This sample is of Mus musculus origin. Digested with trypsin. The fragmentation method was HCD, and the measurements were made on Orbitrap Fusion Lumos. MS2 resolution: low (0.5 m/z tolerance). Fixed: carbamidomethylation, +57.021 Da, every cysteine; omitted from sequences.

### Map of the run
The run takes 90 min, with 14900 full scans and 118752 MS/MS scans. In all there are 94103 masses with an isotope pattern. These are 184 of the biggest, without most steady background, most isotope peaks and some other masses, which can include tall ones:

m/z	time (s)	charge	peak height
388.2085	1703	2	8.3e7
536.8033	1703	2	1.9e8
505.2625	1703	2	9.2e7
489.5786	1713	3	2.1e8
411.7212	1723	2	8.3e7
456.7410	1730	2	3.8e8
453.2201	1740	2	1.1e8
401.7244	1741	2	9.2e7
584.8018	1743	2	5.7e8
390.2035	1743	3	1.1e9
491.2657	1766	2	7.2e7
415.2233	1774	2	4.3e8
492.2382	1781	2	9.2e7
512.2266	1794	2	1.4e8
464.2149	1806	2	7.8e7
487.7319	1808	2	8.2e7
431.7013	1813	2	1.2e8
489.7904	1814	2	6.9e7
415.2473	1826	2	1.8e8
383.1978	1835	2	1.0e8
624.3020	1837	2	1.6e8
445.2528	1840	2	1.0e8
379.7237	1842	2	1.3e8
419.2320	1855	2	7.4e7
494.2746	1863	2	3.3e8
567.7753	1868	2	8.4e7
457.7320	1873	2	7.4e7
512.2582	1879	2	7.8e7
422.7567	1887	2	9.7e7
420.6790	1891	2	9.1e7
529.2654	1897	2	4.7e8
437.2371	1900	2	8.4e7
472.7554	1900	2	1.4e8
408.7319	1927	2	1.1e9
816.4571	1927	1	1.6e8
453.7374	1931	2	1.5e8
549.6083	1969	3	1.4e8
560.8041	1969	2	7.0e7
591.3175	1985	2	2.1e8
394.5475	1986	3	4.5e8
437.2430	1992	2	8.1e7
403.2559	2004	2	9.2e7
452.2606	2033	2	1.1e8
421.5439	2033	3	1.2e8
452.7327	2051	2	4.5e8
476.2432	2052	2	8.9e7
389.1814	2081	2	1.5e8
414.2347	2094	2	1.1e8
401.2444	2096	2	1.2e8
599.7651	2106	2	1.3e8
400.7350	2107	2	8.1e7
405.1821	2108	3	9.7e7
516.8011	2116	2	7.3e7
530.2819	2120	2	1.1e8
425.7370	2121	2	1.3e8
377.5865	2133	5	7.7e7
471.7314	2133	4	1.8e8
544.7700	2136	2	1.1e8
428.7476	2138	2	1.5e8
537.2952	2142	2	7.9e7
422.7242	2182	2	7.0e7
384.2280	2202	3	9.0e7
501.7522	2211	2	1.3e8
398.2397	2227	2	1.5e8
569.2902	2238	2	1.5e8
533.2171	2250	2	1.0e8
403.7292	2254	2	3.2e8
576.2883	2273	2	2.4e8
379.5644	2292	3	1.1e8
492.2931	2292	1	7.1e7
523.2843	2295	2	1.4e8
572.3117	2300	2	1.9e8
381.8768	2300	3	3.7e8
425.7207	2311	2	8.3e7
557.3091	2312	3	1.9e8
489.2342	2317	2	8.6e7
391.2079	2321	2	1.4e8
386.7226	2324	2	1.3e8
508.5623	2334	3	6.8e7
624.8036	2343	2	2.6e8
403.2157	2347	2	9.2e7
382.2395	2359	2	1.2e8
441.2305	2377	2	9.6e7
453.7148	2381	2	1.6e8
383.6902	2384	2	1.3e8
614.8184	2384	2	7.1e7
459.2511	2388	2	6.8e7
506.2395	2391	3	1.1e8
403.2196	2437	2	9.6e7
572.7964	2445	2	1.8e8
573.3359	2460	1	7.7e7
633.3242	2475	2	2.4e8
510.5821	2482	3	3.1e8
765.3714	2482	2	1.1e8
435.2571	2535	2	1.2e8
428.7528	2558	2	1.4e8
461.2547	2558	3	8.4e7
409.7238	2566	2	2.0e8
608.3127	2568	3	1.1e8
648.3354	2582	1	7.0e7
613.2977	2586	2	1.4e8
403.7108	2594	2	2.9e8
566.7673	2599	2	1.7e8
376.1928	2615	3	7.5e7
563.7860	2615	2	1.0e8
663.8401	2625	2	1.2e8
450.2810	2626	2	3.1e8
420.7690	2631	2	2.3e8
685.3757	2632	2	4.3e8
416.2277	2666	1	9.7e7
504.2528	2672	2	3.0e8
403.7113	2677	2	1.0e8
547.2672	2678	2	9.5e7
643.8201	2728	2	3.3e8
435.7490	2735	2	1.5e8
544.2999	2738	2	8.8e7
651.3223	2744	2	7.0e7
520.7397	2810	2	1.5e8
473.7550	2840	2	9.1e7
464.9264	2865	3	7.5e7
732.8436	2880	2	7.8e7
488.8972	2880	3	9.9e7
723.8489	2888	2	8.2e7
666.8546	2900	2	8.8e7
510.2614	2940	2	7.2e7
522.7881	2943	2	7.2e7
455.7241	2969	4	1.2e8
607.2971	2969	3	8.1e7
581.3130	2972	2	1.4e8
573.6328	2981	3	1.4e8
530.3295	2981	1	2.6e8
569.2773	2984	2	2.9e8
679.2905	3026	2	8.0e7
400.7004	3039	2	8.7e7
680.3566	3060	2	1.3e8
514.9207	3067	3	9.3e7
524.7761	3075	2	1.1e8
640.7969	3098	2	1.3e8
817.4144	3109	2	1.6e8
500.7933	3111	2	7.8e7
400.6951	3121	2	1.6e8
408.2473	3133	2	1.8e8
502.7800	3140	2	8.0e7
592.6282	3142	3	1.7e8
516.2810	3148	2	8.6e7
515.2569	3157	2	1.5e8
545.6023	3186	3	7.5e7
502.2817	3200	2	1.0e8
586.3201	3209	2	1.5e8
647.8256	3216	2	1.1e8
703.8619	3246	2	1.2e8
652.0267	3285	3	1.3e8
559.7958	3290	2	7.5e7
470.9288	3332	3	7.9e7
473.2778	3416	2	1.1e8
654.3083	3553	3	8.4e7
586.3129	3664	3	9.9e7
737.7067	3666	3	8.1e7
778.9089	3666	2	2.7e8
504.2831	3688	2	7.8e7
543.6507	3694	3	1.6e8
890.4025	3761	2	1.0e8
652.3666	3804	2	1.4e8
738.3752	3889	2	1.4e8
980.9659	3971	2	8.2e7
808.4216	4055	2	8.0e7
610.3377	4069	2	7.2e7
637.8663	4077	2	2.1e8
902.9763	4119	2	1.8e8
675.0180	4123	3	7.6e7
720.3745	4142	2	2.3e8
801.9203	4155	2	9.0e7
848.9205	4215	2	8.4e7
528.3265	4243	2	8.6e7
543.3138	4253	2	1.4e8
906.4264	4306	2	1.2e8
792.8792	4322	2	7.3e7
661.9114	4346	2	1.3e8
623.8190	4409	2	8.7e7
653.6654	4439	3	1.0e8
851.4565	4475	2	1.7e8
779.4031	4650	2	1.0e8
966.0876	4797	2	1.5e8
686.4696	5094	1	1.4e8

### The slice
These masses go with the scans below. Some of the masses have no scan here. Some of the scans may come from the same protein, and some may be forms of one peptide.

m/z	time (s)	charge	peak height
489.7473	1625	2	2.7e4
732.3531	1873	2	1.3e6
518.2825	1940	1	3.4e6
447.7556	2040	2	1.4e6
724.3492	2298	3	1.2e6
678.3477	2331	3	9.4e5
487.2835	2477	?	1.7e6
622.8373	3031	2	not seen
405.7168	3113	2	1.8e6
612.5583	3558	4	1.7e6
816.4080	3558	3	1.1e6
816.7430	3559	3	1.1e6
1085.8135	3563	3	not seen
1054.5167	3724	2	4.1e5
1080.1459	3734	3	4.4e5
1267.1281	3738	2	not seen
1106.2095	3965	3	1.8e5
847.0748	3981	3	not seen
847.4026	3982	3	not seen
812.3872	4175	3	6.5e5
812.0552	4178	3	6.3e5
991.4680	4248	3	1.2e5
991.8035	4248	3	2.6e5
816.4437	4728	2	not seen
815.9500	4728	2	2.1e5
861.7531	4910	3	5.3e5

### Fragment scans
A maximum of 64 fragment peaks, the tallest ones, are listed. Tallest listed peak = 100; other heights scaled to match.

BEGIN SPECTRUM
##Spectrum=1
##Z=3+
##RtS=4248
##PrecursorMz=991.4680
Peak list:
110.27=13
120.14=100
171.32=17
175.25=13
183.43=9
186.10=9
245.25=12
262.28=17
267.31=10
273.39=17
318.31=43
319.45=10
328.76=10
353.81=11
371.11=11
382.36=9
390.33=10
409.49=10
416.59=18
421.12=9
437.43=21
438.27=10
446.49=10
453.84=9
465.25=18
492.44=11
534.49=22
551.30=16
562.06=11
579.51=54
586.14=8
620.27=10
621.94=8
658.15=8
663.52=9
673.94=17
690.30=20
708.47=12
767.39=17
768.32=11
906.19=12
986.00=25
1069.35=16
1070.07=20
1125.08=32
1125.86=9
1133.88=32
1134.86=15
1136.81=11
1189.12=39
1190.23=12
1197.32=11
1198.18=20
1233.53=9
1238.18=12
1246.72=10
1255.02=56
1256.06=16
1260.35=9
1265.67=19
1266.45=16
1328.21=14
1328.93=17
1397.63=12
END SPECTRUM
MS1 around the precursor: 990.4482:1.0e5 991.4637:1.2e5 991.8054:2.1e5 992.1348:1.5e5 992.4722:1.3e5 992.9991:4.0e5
Top candidate: IGFFNQQYAEQLHMEETPTEYLQR, 99%
Peak labels:
120.14: F immonium
1255.02: y20 2+
579.51: y4 or b5
318.31: b3
1133.88: y18 2+
1265.67: y10
465.25: b4
416.59: y3
767.39: y12 2+
171.32: b2
1328.21: y21 2+
175.25: y1
110.27: H immonium
708.47: y5
1136.81: y9
453.84: y7 2+

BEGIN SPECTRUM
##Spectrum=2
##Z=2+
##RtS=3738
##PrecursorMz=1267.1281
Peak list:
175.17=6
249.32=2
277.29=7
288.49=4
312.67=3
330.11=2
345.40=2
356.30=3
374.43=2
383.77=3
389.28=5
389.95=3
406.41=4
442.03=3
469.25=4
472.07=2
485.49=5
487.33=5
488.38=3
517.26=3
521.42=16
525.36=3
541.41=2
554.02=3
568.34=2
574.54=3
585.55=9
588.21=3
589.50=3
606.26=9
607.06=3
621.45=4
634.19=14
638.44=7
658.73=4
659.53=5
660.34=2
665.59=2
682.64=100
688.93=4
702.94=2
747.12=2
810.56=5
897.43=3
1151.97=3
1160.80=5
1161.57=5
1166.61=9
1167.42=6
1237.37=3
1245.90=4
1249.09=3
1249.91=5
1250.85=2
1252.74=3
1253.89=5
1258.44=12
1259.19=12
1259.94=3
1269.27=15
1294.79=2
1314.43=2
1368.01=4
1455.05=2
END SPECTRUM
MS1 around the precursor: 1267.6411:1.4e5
Top candidate: FEEDIINSMSNSPATSKPPVTLR, 99%
Peak labels:
682.64: y6
521.42: b4
634.19: b5
1258.44: precursor-H2O 2+
585.55: y5
1166.61: b10
606.26: a5
277.29: b2
175.17: y1
1167.42: b10 isotope
1253.89: y12
810.56: y7
406.41: b3
288.49: y2
1368.01: y13
1252.74: a11
249.32: a2
665.59: y6-NH3
1455.05: y14

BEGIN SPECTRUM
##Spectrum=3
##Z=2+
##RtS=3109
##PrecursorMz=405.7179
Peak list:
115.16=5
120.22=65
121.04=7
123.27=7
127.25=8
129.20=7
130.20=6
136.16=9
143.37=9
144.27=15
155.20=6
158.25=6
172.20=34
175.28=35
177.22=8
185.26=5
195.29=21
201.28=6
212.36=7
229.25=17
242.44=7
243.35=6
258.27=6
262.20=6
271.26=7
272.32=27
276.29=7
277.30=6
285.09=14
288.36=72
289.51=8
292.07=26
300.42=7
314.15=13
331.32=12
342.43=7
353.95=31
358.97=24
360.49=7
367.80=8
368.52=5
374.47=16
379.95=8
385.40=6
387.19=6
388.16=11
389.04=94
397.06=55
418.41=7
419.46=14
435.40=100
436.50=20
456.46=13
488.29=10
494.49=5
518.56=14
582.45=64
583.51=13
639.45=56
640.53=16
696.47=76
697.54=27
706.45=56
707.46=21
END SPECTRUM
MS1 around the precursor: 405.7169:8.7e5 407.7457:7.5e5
Top candidate: NGGFFLR, 99%
Peak labels:
435.40: y3
696.47: y6
288.36: y2
120.22: F immonium
582.45: y4
639.45: y5
397.06: precursor-H2O 2+
175.28: y1
172.20: b2
697.54: y6 isotope
292.07: y4 2+
436.50: y3 isotope
229.25: b3
640.53: y5 isotope
144.27: a2
583.51: y4 isotope
418.41: y3-NH3
271.26: y2-NH3
158.25: y1-NH3
155.20: b2-NH3
201.28: a3

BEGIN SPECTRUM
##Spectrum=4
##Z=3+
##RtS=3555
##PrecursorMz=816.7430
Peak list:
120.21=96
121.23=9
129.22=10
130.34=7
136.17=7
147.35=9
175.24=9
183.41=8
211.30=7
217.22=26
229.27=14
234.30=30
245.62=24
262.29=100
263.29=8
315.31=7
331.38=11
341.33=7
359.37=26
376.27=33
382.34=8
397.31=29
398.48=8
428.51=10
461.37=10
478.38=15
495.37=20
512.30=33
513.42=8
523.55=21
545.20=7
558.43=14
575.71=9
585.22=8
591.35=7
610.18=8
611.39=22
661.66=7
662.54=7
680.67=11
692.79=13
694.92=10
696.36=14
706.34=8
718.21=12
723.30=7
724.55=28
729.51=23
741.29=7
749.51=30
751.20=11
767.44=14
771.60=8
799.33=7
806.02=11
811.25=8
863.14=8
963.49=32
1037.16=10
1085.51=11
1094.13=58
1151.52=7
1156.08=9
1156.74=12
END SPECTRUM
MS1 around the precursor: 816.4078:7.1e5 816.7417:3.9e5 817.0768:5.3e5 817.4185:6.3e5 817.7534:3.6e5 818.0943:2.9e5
Top candidate: FNNFSLNLNTNHGHILVDYSK picked at isotope +1, 25%; else FNNFSLN(+0.98)LNTNHGHILVDYSK, 25%; else FNNFSLNLNTN(+0.98)HGHILVDYSK, 25%; else FNNFSLNLN(+0.98)TNHGHILVDYSK, 10%
Peak labels (best match):
262.29: b2
120.21: F immonium
376.27: b3
512.30: y4
963.49: y17 2+
749.51: y13 2+
234.30: y2
397.31: y3
724.55: y6
217.22: y2-NH3
611.39: y5
495.37: y4-NH3 or a4
692.79: y12 2+
806.02: b14 2+ or y14 2+
129.22: y1-H2O
428.51: y11 3+
147.35: y1
398.48: y3 isotope
585.22: y10 2+
513.42: y4 isotope
863.14: y15 2+
136.17: Y immonium

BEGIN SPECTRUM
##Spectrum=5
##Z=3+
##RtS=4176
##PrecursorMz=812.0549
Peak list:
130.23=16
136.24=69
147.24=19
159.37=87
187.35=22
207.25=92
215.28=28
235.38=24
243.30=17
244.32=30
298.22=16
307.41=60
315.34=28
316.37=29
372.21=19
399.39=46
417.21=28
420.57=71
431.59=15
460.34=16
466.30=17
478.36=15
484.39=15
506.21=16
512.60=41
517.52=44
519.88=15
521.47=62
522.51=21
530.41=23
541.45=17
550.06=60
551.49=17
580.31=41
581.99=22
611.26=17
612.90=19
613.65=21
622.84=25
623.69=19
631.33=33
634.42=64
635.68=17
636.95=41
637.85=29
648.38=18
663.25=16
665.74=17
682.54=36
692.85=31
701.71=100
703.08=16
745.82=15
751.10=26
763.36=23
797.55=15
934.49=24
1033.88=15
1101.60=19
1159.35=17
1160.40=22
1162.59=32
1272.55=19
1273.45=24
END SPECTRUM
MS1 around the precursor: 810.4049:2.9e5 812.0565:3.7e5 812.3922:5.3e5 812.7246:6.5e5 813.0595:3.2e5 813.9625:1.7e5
Top candidate: AYWQVHMDQLEVGNELTLCK, 99%
Peak labels:
701.71: b11 2+
207.25: a2
159.37: W immonium
420.57: y3
136.24: Y immonium
634.42: y5
521.47: y4
307.41: y2
517.52: y9 2+
580.31: b9 2+
636.95: b10 2+
1162.59: y10
751.10: b12 2+ or y13-H2O 2+
235.38: b2
934.49: y8
763.36: y6
581.99: y10 2+
522.51: y4 isotope
147.24: y1
1272.55: b10
648.38: b5
130.23: y1-NH3
1033.88: y9

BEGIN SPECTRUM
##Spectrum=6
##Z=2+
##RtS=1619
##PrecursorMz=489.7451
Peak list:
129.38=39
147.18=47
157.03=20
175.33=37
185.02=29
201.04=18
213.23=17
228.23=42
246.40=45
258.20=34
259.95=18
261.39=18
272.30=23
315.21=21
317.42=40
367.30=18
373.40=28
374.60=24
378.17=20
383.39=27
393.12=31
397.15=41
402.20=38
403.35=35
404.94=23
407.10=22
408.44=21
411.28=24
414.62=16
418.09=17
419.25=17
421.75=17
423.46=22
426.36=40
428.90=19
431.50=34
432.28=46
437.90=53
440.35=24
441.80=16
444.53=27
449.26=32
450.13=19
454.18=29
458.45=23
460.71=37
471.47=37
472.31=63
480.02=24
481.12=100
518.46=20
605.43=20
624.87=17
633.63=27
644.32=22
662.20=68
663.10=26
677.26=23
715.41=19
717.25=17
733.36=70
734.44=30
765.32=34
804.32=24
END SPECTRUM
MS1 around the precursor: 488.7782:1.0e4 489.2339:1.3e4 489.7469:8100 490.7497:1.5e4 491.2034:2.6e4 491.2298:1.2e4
Top candidate: SSAAGSSNAVK, 99%
Peak labels:
481.12: precursor-H2O 2+
733.36: y8 or b9
662.20: b8 or y7
147.18: y1 or a2
246.40: y2
228.23: b3-H2O or y2-H2O
317.42: y3 or b4
175.33: b2
431.50: y4
644.32: b8-H2O or y7-H2O
605.43: y6
518.46: y5
715.41: b9-H2O or y8-H2O
367.30: y8 2+
259.95: y5 2+

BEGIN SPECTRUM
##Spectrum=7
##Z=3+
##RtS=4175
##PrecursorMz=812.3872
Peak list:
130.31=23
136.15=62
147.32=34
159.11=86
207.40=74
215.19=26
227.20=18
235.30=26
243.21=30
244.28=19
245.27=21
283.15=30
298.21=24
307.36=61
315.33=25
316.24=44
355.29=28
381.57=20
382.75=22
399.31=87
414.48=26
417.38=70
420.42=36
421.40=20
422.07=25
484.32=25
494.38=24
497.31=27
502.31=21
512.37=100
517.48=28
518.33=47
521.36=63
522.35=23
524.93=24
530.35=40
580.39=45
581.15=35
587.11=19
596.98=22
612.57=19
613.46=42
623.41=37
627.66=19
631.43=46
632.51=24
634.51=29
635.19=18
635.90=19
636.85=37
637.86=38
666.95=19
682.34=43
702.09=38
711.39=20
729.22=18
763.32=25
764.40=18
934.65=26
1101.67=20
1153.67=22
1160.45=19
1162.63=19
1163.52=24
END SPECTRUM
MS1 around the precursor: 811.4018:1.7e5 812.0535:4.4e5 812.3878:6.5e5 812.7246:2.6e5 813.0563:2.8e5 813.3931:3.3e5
Top candidate: AYWQVHMDQLEVGNELTLCK picked at isotope +1, 45%; else AYWQVHMDQ(+0.98)LEVGNELTLCK, 30%; else AYWQ(+0.98)VHMDQLEVGNELTLCK, 10%
Peak labels (best match):
159.11: W immonium
207.40: a2
521.36: y4
136.15: Y immonium
307.36: y2
631.43: b5-NH3
580.39: b9 2+
636.85: b10 2+
420.42: y3
147.32: y1
634.51: y5
517.48: y9 2+
934.65: y8
235.30: b2
632.51: b5-NH3 isotope
130.31: y1-NH3
522.35: y4 isotope
1162.63: y10

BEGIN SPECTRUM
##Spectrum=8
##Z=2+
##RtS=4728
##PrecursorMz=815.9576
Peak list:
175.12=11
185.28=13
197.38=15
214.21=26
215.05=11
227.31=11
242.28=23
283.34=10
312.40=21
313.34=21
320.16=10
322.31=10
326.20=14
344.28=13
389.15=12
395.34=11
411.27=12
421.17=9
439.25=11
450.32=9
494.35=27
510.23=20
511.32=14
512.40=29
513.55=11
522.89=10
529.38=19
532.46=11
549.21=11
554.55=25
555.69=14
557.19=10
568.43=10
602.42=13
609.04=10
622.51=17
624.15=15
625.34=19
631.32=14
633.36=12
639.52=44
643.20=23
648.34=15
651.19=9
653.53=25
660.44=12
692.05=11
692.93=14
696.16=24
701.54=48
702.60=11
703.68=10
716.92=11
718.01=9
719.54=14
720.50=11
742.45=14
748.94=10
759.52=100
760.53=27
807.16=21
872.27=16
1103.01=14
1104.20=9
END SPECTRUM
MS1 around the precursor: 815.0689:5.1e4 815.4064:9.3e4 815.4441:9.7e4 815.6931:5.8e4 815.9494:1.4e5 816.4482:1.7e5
Top candidate: QLADTMVLPVIQFR, 99%
Peak labels:
759.52: y6 or b7
512.40: b5-NH3
214.21: a2
242.28: b2
313.34: b3
807.16: precursor-H2O 2+
529.38: b5
742.45: b7-NH3 or y6-NH3
602.42: y10 2+
660.44: b6
411.27: b4-NH3
513.55: b5-NH3 isotope
175.12: y1
322.31: y2
450.32: y3

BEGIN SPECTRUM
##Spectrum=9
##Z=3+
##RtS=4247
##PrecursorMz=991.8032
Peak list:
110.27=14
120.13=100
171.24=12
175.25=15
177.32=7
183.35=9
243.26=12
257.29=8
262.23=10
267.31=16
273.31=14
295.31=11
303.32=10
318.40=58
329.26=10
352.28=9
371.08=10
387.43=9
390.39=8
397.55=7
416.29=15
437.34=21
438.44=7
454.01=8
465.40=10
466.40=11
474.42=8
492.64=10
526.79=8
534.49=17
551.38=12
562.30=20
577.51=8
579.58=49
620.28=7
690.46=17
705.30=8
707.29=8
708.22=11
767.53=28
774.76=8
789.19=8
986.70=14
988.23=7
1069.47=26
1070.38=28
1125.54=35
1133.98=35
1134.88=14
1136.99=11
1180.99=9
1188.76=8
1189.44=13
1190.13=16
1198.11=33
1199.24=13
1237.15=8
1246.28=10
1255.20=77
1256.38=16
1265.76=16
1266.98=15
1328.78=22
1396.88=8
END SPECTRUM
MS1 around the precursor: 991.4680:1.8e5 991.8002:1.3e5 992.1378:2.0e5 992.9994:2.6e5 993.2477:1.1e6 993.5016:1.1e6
Compared with scan 1, the neutral mass is about 1.01 Da heavier. The peaks in common include that scan's b3, b4, y1, y3, y7 2+, y10, y12 2+ and y20 2+.
Top candidate: IGFFNQQ(+0.98)YAEQLHMEETPTEYLQR, 80%; else IGFFNQQYAEQ(+0.98)LHMEETPTEYLQR, 5%; else IGFFNQ(+0.98)QYAEQLHMEETPTEYLQR, 5%
Positional isomers that this scan does not fully resolve.
Peak labels (best match):
120.13: F immonium
1255.20: y20 2+
318.40: b3
579.58: y4 or b5
1133.98: b19 2+ or y18 2+
1198.11: y19 2+ or b20 2+
767.53: y12 2+
1069.47: y17 2+
1328.78: y21 2+
562.30: b5-NH3 or y4-NH3
690.46: b6-NH3 or y5-H2O
1265.76: y10
175.25: y1
416.29: y3
110.27: H immonium
171.24: b2
551.38: a5
1246.28: y20-H2O 2+
465.40: b4
303.32: y2
1396.88: y11
454.01: y7 2+
707.29: b6
988.23: y16 2+

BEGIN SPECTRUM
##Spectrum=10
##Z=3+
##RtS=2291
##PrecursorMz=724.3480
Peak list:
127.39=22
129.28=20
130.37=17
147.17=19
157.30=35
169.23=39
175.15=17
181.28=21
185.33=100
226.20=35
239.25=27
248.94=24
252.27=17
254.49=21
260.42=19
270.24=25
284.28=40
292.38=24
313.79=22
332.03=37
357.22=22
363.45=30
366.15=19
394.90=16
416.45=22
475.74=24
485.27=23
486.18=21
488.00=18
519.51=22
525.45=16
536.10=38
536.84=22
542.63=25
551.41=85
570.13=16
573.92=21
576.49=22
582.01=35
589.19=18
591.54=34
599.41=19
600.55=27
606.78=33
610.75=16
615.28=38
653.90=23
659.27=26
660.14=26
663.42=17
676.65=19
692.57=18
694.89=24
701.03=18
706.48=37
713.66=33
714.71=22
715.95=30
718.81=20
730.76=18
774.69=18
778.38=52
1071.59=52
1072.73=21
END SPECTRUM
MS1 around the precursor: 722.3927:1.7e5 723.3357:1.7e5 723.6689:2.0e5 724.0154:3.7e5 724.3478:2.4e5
Top candidate: LAVCGNPATSQPVTSSNHSSR picked at isotope +1, 80%; else LAVCGNPATSQ(+0.98)PVTSSNHSSR, 5%
Deamidation and a 13C precursor both add about 1 Da.
Peak labels (best match):
185.33: b2
1071.59: y10
778.38: y15 2+
284.28: b3
615.28: b6
536.10: y10 2+
157.30: a2 or y1-H2O
600.55: y11 2+ or y5
576.49: y17 3+
519.51: y15 3+
1072.73: y10 isotope
488.00: y9 2+
175.15: y1

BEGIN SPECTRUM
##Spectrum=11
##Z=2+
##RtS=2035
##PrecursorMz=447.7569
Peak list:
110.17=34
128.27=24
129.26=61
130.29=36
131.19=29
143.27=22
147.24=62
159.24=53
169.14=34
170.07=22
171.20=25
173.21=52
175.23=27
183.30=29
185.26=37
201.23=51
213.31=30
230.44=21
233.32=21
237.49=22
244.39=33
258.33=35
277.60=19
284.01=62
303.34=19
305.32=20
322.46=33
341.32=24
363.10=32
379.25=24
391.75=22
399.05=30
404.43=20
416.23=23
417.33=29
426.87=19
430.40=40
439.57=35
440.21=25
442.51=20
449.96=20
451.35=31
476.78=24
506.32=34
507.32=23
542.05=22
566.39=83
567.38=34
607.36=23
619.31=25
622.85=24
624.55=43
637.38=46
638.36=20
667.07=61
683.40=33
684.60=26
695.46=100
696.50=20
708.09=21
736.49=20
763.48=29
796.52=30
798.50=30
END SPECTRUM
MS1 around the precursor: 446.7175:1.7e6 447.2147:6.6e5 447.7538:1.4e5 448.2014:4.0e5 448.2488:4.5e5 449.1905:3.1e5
Top candidate: SAVAPPGAPK, 75%
Peak labels:
566.39: y6
147.24: y1
284.01: y6 2+
129.26: y1-H2O
159.24: b2
637.38: y7
258.33: b3
567.38: y6 isotope
244.39: y2
230.44: a3
404.43: y9 2+
638.36: y7 isotope
736.49: y8

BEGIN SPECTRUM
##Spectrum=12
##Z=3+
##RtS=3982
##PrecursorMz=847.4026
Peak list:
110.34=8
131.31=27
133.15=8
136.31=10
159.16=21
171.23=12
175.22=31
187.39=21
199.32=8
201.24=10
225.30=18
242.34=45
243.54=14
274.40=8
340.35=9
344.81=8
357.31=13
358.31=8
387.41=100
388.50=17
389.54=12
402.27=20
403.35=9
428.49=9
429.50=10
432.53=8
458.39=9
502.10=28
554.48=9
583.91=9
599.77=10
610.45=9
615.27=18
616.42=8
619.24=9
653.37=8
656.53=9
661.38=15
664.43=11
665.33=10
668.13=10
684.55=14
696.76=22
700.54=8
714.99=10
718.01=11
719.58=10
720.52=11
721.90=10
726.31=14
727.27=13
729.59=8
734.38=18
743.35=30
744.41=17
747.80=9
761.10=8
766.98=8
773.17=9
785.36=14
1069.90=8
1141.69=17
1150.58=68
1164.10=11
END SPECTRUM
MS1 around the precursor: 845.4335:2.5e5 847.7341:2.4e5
Top candidate: LQCSLDAHEICLQDIQLDPDR picked at isotope +1, 80%; else LQCSLDAHEICLQ(+0.98)DIQLDPDR, 5%
Deamidation and a 13C precursor both add about 1 Da.
Peak labels (best match):
387.41: y3
242.34: b2
175.22: y1
743.35: y6 or y12 2+
402.27: b3
615.27: y5
225.30: b2-NH3
388.50: y3 isotope
664.43: b11 2+
1069.90: y18 2+
110.34: H immonium
616.42: y5 isotope
766.98: y19 3+

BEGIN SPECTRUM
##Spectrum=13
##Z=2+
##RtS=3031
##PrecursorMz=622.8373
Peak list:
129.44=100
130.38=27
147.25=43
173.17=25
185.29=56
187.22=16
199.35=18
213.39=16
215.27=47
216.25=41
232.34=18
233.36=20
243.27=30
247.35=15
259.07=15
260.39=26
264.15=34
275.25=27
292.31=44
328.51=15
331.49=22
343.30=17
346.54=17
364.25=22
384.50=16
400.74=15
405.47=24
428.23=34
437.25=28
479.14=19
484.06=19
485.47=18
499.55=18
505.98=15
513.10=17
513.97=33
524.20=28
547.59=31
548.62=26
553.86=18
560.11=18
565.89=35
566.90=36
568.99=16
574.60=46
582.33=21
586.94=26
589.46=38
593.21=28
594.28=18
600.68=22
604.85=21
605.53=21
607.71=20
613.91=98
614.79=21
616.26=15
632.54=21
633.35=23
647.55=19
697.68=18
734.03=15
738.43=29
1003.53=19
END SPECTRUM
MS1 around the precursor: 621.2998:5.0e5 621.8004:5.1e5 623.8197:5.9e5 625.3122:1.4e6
Top candidate: KYSSWYVALK, 95%
Peak labels:
613.91: precursor-H2O 2+
292.31: b2
147.25: y1
264.15: a2
275.25: b2-NH3
260.39: y2
331.49: y3

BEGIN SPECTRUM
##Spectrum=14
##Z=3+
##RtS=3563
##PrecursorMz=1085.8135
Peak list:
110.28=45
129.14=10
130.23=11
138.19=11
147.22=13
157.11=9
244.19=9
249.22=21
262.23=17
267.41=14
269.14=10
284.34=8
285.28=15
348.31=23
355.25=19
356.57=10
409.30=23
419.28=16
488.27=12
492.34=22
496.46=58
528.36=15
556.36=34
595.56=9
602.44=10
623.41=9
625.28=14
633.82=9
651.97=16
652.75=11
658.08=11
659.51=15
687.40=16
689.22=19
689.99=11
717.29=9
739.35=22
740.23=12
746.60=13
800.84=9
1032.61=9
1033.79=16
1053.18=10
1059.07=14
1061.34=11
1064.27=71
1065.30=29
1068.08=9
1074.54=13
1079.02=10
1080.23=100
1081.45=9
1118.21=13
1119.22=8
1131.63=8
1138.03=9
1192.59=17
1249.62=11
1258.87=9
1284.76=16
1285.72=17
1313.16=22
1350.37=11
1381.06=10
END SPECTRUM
Top candidate: M(+15.99)TVAHMWFDNQIHEADTTENQSGVSFDK picked at isotope +1, 70%; else M(+15.99)TVAHMWFDNQIHEADTTENQ(+0.98)SGVSFDK, 5%; else M(+15.99)TVAHMWFDNQIHEADTTEN(+0.98)QSGVSFDK, 5%
Peak labels (best match):
1064.27: b18-H2O 2+
496.46: y4
110.28: H immonium
556.36: b5
409.30: y3
348.31: b3
739.35: y7
249.22: b2
262.23: y2
687.40: b6
1284.76: y22 2+
419.28: b4
528.36: a5
625.28: b10 2+
147.22: y1
1118.21: y20 2+
740.23: y7 isotope
1350.37: y23 2+
1249.62: b10
1258.87: b21 2+
244.19: y2-H2O

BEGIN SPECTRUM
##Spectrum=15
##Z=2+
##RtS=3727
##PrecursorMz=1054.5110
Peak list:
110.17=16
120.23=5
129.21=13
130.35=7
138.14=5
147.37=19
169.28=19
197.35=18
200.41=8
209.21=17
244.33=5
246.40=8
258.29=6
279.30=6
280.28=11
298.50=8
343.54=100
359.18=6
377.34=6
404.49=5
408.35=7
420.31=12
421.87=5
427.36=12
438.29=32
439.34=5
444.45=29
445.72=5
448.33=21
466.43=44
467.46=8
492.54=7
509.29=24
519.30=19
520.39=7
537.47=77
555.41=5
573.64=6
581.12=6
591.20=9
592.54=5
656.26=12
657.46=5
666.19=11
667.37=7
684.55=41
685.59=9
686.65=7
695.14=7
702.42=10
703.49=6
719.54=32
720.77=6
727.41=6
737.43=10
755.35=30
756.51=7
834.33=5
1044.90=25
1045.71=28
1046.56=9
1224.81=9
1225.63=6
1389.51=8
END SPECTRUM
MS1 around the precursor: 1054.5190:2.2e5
Top candidate: EGAAHAFAQYN(+0.98)LDQFTPVK, 85%; else EGAAHAFAQ(+0.98)YNLDQFTPVK, 5%
Positional isomers that this scan does not fully resolve.
Peak labels (best match):
343.54: y3
537.47: b6
466.43: b5
684.55: b7
719.54: y6
444.45: y4
448.33: b5-H2O
169.28: b2-H2O
147.37: y1
519.30: b6-H2O
110.17: H immonium
129.21: y1-H2O
427.36: y4-NH3
737.43: b8-H2O
685.59: b7 isotope
467.46: b5 isotope
246.40: y2
573.64: y5-H2O
258.29: b3
727.41: a8
120.23: F immonium

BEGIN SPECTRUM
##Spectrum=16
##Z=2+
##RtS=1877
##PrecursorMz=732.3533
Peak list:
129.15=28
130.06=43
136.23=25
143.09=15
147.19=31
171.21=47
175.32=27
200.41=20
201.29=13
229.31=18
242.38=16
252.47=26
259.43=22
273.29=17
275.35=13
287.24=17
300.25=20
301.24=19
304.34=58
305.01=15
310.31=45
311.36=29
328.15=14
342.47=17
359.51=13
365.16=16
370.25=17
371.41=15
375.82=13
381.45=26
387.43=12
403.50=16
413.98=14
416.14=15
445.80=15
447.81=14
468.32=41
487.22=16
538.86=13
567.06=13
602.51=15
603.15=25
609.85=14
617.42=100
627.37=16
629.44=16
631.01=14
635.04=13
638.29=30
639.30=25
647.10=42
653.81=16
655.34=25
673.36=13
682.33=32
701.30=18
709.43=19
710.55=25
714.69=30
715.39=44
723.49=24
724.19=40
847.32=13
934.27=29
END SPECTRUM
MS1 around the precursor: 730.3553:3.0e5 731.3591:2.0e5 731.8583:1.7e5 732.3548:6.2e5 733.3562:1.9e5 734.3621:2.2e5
Top candidate: no peptide assigned

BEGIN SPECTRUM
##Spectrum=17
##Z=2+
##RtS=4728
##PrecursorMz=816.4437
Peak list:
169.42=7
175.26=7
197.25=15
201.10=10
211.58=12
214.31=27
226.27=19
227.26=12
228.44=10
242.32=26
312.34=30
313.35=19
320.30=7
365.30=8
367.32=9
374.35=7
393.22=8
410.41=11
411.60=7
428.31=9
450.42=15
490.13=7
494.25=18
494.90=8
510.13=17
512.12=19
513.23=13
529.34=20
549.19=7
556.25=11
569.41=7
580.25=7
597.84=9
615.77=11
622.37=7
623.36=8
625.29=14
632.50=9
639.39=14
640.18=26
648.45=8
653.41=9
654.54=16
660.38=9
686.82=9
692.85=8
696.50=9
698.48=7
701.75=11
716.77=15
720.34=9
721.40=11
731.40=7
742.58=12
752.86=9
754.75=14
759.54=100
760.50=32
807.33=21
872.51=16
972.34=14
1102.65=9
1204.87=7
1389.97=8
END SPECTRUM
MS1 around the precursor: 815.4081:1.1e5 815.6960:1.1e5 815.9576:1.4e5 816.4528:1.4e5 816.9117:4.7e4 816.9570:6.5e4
Top candidate: Q(+0.98)LADTMVLPVIQFR, 35%; else QLADTMVLPVIQ(+0.98)FR, 20%; else QLADTMVLPVIQFR picked at isotope +1, 10%
Peak labels (best match):
759.54: y6
226.27: b2-NH3
872.51: y7
450.42: y3
742.58: y6-NH3 or b7-H2O
1102.65: y9
1389.97: y12
175.26: y1

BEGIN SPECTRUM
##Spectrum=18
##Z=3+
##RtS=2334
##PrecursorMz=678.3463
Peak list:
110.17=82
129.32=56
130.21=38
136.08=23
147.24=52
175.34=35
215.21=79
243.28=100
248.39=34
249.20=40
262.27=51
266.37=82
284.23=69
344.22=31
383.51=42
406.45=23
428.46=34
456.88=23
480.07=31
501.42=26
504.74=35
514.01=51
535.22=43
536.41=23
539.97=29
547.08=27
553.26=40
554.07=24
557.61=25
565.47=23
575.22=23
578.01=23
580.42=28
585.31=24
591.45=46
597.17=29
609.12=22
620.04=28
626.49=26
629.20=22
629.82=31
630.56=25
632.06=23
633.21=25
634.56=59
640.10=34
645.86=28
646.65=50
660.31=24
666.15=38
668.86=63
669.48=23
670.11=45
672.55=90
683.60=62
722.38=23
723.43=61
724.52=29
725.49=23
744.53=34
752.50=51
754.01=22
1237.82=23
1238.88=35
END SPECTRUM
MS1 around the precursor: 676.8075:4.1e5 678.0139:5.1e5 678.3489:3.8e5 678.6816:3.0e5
Top candidate: IETWHKPDLGTQENVHK picked at isotope +1, 60%; else IETWHKPDLGTQ(+0.98)ENVHK, 15%
Deamidation and a 13C precursor both add about 1 Da.
Peak labels (best match):
243.28: b2
110.17: H immonium
215.21: a2
284.23: y2
683.60: y12 2+
147.24: y1
383.51: y3
504.74: b8 2+
428.46: y7 2+
640.10: b11 2+
344.22: b3
580.42: b10-H2O 2+
626.49: y5
1237.82: y11
456.88: y8 2+

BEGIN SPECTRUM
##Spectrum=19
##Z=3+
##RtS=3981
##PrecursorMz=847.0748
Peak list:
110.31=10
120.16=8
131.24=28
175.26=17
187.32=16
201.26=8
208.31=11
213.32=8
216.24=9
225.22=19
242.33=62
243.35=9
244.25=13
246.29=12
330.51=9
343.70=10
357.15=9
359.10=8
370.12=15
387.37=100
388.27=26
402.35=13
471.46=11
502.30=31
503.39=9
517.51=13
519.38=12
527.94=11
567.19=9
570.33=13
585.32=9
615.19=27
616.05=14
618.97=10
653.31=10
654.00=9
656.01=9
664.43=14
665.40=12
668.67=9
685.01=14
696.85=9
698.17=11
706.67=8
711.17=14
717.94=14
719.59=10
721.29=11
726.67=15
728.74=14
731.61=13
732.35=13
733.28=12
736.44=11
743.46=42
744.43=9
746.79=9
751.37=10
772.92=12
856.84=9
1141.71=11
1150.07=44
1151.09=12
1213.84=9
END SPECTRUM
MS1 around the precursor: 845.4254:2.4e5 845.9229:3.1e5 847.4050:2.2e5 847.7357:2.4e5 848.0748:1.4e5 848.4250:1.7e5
Top candidate: LQCSLDAHEICLQDIQLDPDR, 90%
Peak labels:
387.37: y3
242.33: b2
743.46: y6
502.30: y4
388.27: y3 isotope
225.22: b2-NH3
175.26: y1
664.43: b11 2+
402.35: b3
527.94: b9 2+
721.29: b12 2+
110.31: H immonium
503.39: y4 isotope
744.43: y6 isotope
1213.84: y20 2+

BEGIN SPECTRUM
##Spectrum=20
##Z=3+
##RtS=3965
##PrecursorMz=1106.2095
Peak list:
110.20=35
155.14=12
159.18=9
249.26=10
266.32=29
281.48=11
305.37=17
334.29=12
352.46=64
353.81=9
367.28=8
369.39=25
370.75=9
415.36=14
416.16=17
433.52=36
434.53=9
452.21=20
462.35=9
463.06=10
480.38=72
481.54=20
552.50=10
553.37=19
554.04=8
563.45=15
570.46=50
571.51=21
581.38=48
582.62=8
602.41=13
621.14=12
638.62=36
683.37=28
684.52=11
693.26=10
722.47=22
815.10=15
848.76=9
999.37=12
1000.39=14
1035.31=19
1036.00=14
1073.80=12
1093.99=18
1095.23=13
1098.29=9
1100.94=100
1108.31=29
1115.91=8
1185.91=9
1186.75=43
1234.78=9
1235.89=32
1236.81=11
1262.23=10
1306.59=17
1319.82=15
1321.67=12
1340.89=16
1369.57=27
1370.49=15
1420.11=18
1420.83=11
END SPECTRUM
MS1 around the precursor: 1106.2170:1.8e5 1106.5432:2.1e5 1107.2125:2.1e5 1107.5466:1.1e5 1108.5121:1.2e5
Top candidate: VDHQTGPIVWGEPGTNGQHAFYQ(+0.98)LIHQGTK, 85%
Peak labels:
480.38: b4
352.46: b3
570.46: y5
581.38: b5
638.62: b6
433.52: y4
110.20: H immonium
1235.89: y10
683.37: y6
571.51: y5 isotope
481.54: b4 isotope
1035.31: y28 3+
553.37: y5-NH3 or a5
1306.59: y11
305.37: y3
1319.82: b12
563.45: b5-H2O
815.10: y14 2+
415.36: y4-H2O
334.29: b3-H2O
1236.81: y10 isotope
684.52: y6 isotope
552.50: y5-H2O
848.76: b8
434.53: y4 isotope
1185.91: y21 2+
462.35: b4-H2O
159.18: W immonium

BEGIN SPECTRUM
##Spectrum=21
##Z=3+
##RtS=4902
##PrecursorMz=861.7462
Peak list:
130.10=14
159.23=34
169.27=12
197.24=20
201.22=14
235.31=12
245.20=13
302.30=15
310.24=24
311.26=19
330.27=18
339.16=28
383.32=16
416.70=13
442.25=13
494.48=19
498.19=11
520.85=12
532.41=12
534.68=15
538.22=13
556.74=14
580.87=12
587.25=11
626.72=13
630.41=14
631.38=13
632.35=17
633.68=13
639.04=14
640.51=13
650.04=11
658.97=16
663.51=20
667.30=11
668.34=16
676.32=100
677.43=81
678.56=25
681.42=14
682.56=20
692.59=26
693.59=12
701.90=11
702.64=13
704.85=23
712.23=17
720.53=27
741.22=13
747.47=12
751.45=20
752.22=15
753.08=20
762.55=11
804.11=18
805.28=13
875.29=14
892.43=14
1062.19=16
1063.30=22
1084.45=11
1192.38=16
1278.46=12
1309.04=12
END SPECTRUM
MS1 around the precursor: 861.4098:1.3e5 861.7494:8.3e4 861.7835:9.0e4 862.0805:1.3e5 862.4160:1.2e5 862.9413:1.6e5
Top candidate: no reliable match

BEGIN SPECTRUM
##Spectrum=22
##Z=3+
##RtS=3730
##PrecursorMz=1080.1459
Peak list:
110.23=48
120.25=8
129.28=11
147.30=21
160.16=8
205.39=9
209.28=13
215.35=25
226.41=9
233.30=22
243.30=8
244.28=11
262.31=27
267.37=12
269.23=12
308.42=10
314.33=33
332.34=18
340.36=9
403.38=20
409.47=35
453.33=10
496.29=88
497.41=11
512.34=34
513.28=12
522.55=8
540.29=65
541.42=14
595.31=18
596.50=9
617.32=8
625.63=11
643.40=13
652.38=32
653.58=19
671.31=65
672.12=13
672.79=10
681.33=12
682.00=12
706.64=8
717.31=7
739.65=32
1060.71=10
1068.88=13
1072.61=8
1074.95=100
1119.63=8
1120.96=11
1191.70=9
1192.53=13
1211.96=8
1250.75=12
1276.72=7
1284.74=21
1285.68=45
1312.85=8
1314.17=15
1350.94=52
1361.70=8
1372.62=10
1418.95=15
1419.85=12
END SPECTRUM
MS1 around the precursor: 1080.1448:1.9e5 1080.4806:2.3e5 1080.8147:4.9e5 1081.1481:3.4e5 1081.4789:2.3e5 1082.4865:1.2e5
Top candidate: MTVAHMWFDNQIHEADTTENQSGVSFDK, 99%
Peak labels:
496.29: y4
540.29: b5
671.31: b6
110.23: H immonium
409.47: y3
314.33: b3-H2O
739.65: y7
652.38: y6
262.31: y2
215.35: b2-H2O
233.30: b2
147.30: y1
1284.74: y22 2+
403.38: b4
332.34: b3
595.31: y5
1418.95: y24 2+
541.42: b5 isotope
643.40: b16 3+ or a6
672.12: b6 isotope
681.33: b11 2+
1250.75: b21 2+
244.28: y2-H2O
129.28: y1-H2O
497.41: y4 isotope
1060.71: y19 2+
205.39: y3 2+ or a2
596.50: y5 isotope
1191.70: y21 2+
522.55: b5-H2O
120.25: F immonium
1312.85: y12
1119.63: b9
617.32: b10 2+
1211.96: y11
1361.70: b11

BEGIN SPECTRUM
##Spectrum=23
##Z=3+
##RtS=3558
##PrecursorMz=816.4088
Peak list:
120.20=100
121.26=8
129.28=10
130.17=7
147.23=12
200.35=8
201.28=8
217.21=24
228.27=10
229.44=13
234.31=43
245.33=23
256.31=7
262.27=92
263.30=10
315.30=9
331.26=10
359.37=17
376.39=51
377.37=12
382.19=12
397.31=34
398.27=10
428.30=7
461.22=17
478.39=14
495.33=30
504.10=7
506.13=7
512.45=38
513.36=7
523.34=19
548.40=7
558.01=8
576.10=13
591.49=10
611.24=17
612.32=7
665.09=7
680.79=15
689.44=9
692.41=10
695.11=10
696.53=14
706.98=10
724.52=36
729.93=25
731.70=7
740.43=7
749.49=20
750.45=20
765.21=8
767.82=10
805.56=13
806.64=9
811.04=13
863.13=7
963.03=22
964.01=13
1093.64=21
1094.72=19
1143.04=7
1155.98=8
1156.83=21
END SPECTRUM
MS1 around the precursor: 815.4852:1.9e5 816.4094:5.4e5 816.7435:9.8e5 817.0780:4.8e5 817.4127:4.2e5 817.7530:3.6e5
Top candidate: FNNFSLNLNTNHGHILVDYSK, 99%
Peak labels:
120.20: F immonium
262.27: b2
376.39: b3
234.31: y2
512.45: y4
724.52: y6
397.31: y3
495.33: y4-NH3 or a4
217.21: y2-NH3
963.03: y17 2+
1093.64: y19 2+
749.49: y13 2+
523.34: b4
377.37: b3 isotope
147.23: y1
767.82: y20 3+ or b20 3+
692.41: y12 2+
129.28: y1-H2O
398.27: y3 isotope
428.30: y11 3+
740.43: y13-H2O 2+
513.36: y4 isotope

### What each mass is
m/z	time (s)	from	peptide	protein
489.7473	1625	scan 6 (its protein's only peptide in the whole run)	SSAAGSSNAVK	Rabl3 (rests on one peptide)
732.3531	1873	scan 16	unknown	-
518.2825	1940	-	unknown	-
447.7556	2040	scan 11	SAVAPPGAPK (uncertain)	Gspt1, if the peptide is right
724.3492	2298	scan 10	LAVCGNPATSQPVTSSNHSSR picked at isotope +1 (uncertain)	Nedd4
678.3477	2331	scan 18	IETWHKPDLGTQENVHK picked at isotope +1 (uncertain)	Pitpna, if the peptide is right
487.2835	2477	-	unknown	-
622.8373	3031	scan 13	KYSSWYVALK	Fgf2
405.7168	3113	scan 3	NGGFFLR	Fgf2
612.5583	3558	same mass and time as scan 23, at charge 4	FNNFSLNLNTNHGHILVDYSK	Gpi
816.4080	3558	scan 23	FNNFSLNLNTNHGHILVDYSK	Gpi
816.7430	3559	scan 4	FNNFSLNLNTNHGHILVDYSK picked at isotope +1 (modification uncertain)	Gpi
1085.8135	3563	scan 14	M(+15.99)TVAHMWFDNQIHEADTTENQSGVSFDK picked at isotope +1 (uncertain)	Atp1a1, if the peptide is right
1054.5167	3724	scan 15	EGAAHAFAQYN(+0.98)LDQFTPVK (site uncertain)	Capza2
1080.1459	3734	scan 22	MTVAHMWFDNQIHEADTTENQSGVSFDK	Atp1a1
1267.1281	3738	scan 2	FEEDIINSMSNSPATSKPPVTLR	Pcbp3
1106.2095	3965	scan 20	VDHQTGPIVWGEPGTNGQHAFYQ(+0.98)LIHQGTK	Gpi
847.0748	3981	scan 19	LQCSLDAHEICLQDIQLDPDR	Gabpa
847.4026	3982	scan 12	LQCSLDAHEICLQDIQLDPDR picked at isotope +1 (uncertain)	Gabpa
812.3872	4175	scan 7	AYWQVHMDQLEVGNELTLCK picked at isotope +1 (modification uncertain)	Ctsd
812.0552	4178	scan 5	AYWQVHMDQLEVGNELTLCK	Ctsd
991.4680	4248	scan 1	IGFFNQQYAEQLHMEETPTEYLQR	Abcf1
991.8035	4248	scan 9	IGFFNQQ(+0.98)YAEQLHMEETPTEYLQR (site uncertain)	Abcf1
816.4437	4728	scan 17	Q(+0.98)LADTMVLPVIQFR (only a guess)	Appl2, if the peptide is right
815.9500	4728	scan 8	QLADTMVLPVIQFR	Appl2
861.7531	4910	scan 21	unknown	-

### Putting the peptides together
- Scans 3 and 13: 2 peptides of Fibroblast growth factor 2 (Fgf2, P15655). These scans cover residues 35-41 and 118-127 of its 154 residues.
- Scans 4, 20 and 23: 2 peptides of Glucose-6-phosphate isomerase (Gpi, P06745). These scans cover residues 37-57 and 371-400 of its 558 residues.